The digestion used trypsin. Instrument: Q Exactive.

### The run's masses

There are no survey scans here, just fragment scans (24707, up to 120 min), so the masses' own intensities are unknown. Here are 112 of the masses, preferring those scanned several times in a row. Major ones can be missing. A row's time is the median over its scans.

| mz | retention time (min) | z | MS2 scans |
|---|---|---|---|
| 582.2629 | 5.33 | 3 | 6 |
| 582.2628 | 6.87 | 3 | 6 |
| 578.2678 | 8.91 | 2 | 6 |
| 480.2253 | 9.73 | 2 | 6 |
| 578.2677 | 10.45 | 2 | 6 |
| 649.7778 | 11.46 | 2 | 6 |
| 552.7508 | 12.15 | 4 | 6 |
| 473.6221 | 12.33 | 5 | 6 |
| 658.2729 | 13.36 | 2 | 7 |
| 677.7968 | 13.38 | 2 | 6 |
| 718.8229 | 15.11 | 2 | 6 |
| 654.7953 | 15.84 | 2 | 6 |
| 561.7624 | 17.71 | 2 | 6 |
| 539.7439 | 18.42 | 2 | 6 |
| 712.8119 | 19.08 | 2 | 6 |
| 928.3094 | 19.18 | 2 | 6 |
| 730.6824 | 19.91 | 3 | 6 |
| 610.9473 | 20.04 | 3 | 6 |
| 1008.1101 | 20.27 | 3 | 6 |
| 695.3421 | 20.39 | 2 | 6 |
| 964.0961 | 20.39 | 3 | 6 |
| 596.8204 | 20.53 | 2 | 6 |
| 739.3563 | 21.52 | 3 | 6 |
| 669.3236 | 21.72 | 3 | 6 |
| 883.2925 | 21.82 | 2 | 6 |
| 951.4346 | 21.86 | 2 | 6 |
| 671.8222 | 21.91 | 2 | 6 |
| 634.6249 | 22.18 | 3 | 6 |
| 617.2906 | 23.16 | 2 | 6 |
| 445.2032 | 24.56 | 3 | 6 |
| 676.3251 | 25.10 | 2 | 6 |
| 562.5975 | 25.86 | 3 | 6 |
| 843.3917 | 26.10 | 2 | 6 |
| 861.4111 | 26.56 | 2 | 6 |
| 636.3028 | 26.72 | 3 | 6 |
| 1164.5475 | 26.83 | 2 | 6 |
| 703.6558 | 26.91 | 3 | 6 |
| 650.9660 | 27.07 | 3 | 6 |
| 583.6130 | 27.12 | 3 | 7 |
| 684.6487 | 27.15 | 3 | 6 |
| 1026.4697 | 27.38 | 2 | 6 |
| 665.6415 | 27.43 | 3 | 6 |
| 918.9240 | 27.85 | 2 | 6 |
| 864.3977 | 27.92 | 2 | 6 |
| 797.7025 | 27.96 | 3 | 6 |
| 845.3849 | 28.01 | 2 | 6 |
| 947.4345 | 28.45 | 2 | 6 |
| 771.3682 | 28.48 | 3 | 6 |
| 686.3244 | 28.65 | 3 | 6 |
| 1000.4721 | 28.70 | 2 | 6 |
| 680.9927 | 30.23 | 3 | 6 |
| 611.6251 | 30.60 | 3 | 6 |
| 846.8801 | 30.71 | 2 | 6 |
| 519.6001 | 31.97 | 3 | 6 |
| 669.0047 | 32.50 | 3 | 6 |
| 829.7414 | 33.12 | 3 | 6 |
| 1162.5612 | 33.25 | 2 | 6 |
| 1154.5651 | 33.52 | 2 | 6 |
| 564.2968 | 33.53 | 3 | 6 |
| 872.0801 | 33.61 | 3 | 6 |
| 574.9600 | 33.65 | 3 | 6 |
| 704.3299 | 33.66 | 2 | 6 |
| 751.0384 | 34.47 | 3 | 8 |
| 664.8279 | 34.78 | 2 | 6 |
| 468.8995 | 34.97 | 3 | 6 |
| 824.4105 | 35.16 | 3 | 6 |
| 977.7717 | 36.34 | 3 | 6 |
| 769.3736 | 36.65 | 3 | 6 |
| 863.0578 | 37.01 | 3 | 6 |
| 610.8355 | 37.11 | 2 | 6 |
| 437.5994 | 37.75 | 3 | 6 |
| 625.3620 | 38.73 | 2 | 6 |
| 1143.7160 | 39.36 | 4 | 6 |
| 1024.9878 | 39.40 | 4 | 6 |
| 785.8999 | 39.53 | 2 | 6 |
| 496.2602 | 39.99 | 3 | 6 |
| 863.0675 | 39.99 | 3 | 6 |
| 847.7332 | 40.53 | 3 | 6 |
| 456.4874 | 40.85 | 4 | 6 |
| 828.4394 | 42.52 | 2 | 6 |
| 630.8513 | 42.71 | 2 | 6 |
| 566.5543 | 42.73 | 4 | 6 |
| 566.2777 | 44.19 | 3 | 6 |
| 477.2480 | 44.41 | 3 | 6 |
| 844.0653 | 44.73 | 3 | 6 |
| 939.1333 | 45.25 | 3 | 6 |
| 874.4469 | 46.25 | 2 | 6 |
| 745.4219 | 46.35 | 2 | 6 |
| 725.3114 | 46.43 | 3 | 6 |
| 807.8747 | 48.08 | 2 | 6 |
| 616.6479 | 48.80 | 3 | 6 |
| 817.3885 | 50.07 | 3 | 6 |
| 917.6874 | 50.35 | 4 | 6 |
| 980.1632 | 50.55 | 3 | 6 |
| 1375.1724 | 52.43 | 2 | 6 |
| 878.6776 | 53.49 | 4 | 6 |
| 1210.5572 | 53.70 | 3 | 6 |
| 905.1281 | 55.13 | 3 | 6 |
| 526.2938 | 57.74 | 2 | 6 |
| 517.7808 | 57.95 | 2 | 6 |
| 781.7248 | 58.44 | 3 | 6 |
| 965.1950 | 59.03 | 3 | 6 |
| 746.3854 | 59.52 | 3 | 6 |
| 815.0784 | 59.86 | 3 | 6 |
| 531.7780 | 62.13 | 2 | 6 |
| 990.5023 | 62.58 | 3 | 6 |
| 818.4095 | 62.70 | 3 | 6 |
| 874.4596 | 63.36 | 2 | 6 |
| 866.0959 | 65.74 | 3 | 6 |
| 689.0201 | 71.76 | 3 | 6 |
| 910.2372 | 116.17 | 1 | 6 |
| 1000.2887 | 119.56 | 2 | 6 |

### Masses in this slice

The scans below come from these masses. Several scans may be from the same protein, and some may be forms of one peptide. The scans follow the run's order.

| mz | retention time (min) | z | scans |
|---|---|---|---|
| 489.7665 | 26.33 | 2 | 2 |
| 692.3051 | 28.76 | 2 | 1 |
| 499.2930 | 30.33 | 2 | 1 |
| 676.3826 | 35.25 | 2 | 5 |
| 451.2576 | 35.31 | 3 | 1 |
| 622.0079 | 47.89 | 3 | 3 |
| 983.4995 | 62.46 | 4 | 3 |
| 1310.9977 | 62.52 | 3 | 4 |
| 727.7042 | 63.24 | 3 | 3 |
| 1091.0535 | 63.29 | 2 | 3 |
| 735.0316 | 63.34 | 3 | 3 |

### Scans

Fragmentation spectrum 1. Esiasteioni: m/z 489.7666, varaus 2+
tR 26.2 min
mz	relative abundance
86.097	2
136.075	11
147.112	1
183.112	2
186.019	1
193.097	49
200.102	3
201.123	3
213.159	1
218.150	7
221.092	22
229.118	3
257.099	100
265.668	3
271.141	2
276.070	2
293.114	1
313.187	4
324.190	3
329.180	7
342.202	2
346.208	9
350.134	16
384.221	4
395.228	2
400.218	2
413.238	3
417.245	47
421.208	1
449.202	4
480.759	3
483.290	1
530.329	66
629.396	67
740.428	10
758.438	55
Peak labels: 86.097 -> L/I immonium; 136.075 -> Y immonium; 147.112 -> y1; 193.097 -> a2; 200.102 -> AQ internal; 201.123 -> y2-17; 213.159 -> VI internal; 218.150 -> y2; 221.092 -> b2; 229.118 -> EV internal; 265.668 -> y5(2+); 271.141 -> AQA internal; 293.114 -> YE internal; 313.187 -> IAQ internal; 324.190 -> EVI-18 internal; 329.180 -> y3-17; 342.202 -> EVI internal; 346.208 -> y3; 350.134 -> b3; 384.221 -> IAQA internal; 400.218 -> y4-17; 413.238 -> EVIA internal; 417.245 -> y4; 421.208 -> a4; 449.202 -> b4; 480.759 -> parent-18(2+); 530.329 -> y5; 629.396 -> y6; 740.428 -> y7-18; 758.438 -> y7
Assignment: GYEVIAQAK
Estimated confidence: very high

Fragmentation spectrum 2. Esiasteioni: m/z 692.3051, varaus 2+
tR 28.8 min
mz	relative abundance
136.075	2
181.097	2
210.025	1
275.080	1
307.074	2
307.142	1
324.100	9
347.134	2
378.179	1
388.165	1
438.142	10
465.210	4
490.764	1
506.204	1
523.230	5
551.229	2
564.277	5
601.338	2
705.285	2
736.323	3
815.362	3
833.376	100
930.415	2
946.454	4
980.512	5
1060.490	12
Peak labels: 136.075 -> Y immonium; 275.080 -> C(cam)N internal; 307.142 -> y2; 324.100 -> b2; 378.179 -> y3; 388.165 -> C(cam)NI internal; 438.142 -> b3; 465.210 -> y4; 523.230 -> a4; 551.229 -> b4; 564.277 -> y5; 736.323 -> y7; 815.362 -> y8-18; 833.376 -> y8; 946.454 -> y9; 1060.490 -> y10
Assignment: YC(cam)NIPGDVSAC(cam)K
Estimated confidence: very high

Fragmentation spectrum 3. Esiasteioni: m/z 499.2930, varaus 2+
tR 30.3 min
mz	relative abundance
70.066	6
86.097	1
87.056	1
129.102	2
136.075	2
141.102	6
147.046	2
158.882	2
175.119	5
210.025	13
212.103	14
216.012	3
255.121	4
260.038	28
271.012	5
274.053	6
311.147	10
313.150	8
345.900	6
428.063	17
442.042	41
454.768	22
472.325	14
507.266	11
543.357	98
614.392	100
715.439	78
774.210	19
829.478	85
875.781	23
Peak labels: 70.066 -> P immonium; 86.097 -> L/I immonium; 87.056 -> N immonium; 141.102 -> a2; 175.119 -> y1; 212.103 -> PN internal; 313.150 -> PNT internal; 454.768 -> y9-18(2+); 472.325 -> y4; 543.357 -> y5; 614.392 -> y6; 715.439 -> y7; 829.478 -> y8
Assignment: APNTAAAILR
Estimated confidence: very high

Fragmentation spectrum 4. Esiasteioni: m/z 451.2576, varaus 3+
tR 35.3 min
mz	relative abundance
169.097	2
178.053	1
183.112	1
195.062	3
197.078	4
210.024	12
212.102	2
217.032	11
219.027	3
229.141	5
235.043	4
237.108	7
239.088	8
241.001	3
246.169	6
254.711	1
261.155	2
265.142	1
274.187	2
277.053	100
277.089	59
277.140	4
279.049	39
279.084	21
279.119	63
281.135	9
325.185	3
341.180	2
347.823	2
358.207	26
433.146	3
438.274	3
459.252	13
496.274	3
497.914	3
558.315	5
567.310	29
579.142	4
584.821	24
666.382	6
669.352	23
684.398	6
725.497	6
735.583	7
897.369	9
Peak labels: 169.097 -> b2; 261.155 -> y2; 325.185 -> b4; 341.180 -> y3-17; 358.207 -> y3; 438.274 -> b5; 459.252 -> y4; 496.274 -> PVGLE internal; 558.315 -> y5; 567.310 -> b6; 666.382 -> b7; 669.352 -> y6-17
Assignment: APVGLEVQVTPNK
Estimated confidence: very high

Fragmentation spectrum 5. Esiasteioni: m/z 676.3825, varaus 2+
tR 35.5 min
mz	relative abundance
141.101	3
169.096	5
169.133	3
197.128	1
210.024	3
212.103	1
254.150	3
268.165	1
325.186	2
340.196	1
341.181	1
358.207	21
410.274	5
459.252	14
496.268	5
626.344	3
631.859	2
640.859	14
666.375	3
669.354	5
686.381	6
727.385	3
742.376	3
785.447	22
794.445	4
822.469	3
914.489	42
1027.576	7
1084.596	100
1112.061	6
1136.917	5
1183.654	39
The same neutral mass as scan 4, at another charge and at about the same time. Recurring here: scan 4's b2, b4, b7, y3 and y4.
Peak labels: 141.101 -> a2; 169.096 -> b2; 169.133 -> PV-28 internal; 197.128 -> PV internal; 212.103 -> PN internal; 254.150 -> PVG internal; 268.165 -> b3; 325.186 -> b4; 340.196 -> y3-18; 341.181 -> y3-17; 358.207 -> y3; 459.252 -> y4; 631.859 -> y12-18(2+); 640.859 -> y12(2+); 666.375 -> b7; 669.354 -> y6-17; 686.381 -> y6; 785.447 -> y7; 794.445 -> b8; 914.489 -> y8; 1027.576 -> y9; 1084.596 -> y10; 1183.654 -> y11
Assignment: APVGLEVQVTPNK
Estimated confidence: very high

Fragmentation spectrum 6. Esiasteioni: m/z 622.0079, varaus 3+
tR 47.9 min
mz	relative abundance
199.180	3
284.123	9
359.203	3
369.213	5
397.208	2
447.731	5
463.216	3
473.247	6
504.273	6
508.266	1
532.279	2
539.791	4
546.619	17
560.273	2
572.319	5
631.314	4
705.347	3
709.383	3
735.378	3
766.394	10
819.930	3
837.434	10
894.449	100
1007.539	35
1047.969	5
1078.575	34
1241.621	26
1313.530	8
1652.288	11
Peak labels: 199.180 -> a2; 284.123 -> PAD internal; 359.203 -> y3; 397.208 -> LPAD internal; 447.731 -> y9(2+); 463.216 -> ADIY internal; 473.247 -> y4; 504.273 -> y10(2+); 539.791 -> y11(2+); 546.619 -> y16(3+); 560.273 -> PADIY internal; 572.319 -> y5; 735.378 -> y14(2+); 766.394 -> y7; 837.434 -> y8; 894.449 -> y9; 1007.539 -> y10; 1078.575 -> y11
Assignment: LLPADIYAIGAGHVNPSR
Estimated confidence: very high

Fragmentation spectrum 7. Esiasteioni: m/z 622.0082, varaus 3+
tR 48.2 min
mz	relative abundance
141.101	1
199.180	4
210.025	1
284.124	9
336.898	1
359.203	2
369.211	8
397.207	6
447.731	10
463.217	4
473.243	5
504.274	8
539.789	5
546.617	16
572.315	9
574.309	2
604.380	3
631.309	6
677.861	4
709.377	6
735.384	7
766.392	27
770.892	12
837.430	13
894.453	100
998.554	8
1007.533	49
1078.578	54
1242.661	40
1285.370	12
The same precursor as scan 6 and at about the same time. Recurring here: scan 6's y9, y9(2+), y10, y10(2+), y11, y11(2+), y14(2+) and y16(3+).
Peak labels: 199.180 -> a2; 284.124 -> PAD internal; 359.203 -> y3; 397.207 -> LPAD internal; 447.731 -> y9(2+); 463.217 -> ADIY internal; 473.243 -> y4; 504.274 -> y10(2+); 539.789 -> y11(2+); 546.617 -> y16(3+); 572.315 -> y5; 631.309 -> PADIYA internal; 677.861 -> y13(2+); 709.377 -> y6; 735.384 -> y14(2+); 766.392 -> y7; 770.892 -> y15(2+); 837.430 -> y8; 894.453 -> y9; 1007.533 -> y10; 1078.578 -> y11
Assignment: LLPADIYAIGAGHVNPSR
Estimated confidence: very high

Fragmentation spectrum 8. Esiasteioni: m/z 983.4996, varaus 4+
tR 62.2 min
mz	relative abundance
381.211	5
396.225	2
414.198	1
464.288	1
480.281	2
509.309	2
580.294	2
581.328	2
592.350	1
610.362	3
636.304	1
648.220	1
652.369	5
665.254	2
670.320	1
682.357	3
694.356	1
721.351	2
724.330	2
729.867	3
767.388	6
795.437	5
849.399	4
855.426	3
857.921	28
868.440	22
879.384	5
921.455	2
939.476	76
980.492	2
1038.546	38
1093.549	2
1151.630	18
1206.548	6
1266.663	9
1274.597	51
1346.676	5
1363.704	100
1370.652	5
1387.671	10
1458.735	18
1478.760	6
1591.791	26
Peak labels: 381.211 -> y3; 396.225 -> b4; 414.198 -> IGQD internal; 480.281 -> y4; 509.309 -> b5; 581.328 -> y5; 592.350 -> b6-18; 610.362 -> b6; 652.369 -> y6; 682.357 -> y13(2+); 767.388 -> y7; 795.437 -> b8; 868.440 -> y8; 921.455 -> y9-18; 939.476 -> y9; 1038.546 -> y10; 1151.630 -> y11; 1266.663 -> y12; 1274.597 -> b12; 1346.676 -> y13-17; 1363.704 -> y13; 1370.652 -> b13-17; 1387.671 -> b13; 1458.735 -> b14; 1591.791 -> y15
Assignment: GPIQLTGQSNYDLAGQAIGQDLVNNPDLVATDATVSFK
Estimated confidence: very high

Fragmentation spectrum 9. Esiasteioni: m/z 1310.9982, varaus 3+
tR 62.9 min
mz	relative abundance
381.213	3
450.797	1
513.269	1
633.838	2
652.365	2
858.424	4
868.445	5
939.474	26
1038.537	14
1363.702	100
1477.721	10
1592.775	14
Same neutral mass as scan 8, in a different charge state. The peaks in common include that scan's y3, y6, y8, y9, y10 and y13.
Peak labels: 381.213 -> y3; 633.838 -> y12(2+); 652.365 -> y6; 868.445 -> y8; 939.474 -> y9; 1038.537 -> y10; 1363.702 -> y13
Assignment: GPIQLTGQSNYDLAGQAIGQDLVNNPDLVATDATVSFK
Estimated confidence: low

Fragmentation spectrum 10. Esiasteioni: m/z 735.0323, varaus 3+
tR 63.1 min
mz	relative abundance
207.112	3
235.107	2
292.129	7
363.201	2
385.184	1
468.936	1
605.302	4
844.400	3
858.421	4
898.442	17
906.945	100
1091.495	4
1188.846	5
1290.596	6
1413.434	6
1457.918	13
Peak labels: 207.112 -> a2; 235.107 -> b2; 292.129 -> b3; 858.421 -> y15(2+); 906.945 -> y16(2+); 1290.596 -> y11
Assignment: SFGVPPNTLAEYALNQFANK, carrying a sodium ion in place of a proton (+21.982 Da) at an undetermined site
Estimated confidence: low

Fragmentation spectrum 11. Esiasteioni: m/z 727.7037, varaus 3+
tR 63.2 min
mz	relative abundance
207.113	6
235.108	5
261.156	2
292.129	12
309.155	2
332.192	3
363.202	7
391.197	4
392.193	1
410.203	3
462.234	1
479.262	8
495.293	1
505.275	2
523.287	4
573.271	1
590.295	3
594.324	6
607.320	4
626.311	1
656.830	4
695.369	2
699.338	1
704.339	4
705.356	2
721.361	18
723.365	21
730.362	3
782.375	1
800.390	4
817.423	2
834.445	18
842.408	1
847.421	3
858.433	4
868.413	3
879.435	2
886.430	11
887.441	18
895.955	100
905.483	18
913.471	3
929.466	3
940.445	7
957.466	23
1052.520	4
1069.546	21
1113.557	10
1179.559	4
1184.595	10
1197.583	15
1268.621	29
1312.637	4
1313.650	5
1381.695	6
Peak labels: 207.113 -> a2; 235.108 -> b2; 261.156 -> y2; 292.129 -> b3; 309.155 -> PPN internal; 332.192 -> y3; 363.202 -> a4; 391.197 -> b4; 410.203 -> PPNT internal; 462.234 -> y4-17; 479.262 -> y4; 523.287 -> PPNTL internal; 590.295 -> y5-17; 594.324 -> PPNTLA internal; 607.320 -> y5; 626.311 -> y11-17(2+); 699.338 -> b7; 704.339 -> y6-17; 721.361 -> y6; 782.375 -> b8-18; 800.390 -> b8; 817.423 -> y7-17; 834.445 -> y7; 847.421 -> y15(2+); 887.441 -> y16-17(2+); 895.955 -> y16(2+); 905.483 -> y8; 913.471 -> b9; 1113.557 -> b11; 1197.583 -> y10; 1268.621 -> y11; 1381.695 -> y12
Assignment: SFGVPPNTLAEYALNQFANK
Estimated confidence: very high

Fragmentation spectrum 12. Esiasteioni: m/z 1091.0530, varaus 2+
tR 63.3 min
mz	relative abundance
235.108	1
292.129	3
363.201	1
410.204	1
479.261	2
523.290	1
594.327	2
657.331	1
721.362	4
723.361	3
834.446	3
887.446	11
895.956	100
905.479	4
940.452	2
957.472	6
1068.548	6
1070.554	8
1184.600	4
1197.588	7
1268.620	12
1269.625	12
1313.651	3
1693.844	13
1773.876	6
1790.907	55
The same neutral mass as scan 11, in a different charge state and at about the same time. Shared peaks include scan 11's b3, y4, y6, y7, y8, y10, y11 and y16(2+).
Peak labels: 235.108 -> b2; 292.129 -> b3; 410.204 -> PPNT internal; 479.261 -> y4; 523.290 -> PPNTL internal; 594.327 -> PPNTLA internal; 721.362 -> y6; 834.446 -> y7; 887.446 -> y16-17(2+); 895.956 -> y16(2+); 905.479 -> y8; 1068.548 -> y9; 1197.588 -> y10; 1268.620 -> y11; 1269.625 -> y11 M+1; 1693.844 -> y15; 1773.876 -> y16-17; 1790.907 -> y16
Assignment: SFGVPPNTLAEYALNQFANK
Estimated confidence: very high

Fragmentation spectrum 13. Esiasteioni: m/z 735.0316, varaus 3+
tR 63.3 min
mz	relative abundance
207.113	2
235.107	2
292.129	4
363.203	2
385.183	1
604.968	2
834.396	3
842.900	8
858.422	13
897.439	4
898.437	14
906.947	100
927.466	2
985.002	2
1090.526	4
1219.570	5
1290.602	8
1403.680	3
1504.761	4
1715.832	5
Peak labels: none made
Assignment: unassigned

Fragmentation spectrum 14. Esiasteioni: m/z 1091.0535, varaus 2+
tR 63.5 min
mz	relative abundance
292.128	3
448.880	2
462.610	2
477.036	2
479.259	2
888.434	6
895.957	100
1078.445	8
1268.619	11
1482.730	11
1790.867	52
The same precursor as scan 12 and at about the same time. Shared peaks include that scan's b3, y4, y11 and y16(2+).
Peak labels: 292.128 -> b3; 479.259 -> y4; 895.957 -> y16(2+); 1268.619 -> y11
Assignment: SFGVPPNTLAEYALNQFANK
Estimated confidence: high

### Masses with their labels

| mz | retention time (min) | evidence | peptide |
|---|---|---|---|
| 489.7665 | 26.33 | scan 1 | GYEVIAQAK |
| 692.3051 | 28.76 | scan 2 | YC(cam)NIPGDVSAC(cam)K |
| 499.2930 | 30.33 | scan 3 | APNTAAAILR |
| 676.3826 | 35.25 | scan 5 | APVGLEVQVTPNK |
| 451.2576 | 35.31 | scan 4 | APVGLEVQVTPNK |
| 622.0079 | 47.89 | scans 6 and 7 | LLPADIYAIGAGHVNPSR |
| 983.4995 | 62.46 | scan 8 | GPIQLTGQSNYDLAGQAIGQDLVNNPDLVATDATVSFK |
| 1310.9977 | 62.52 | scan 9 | GPIQLTGQSNYDLAGQAIGQDLVNNPDLVATDATVSFK (uncertain) |
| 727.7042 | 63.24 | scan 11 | SFGVPPNTLAEYALNQFANK |
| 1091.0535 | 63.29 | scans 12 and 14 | SFGVPPNTLAEYALNQFANK |
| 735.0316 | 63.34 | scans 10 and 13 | SFGVPPNTLAEYALNQFANK, carrying a sodium ion in place of a proton (+21.982 Da) at an undetermined site (only a guess) |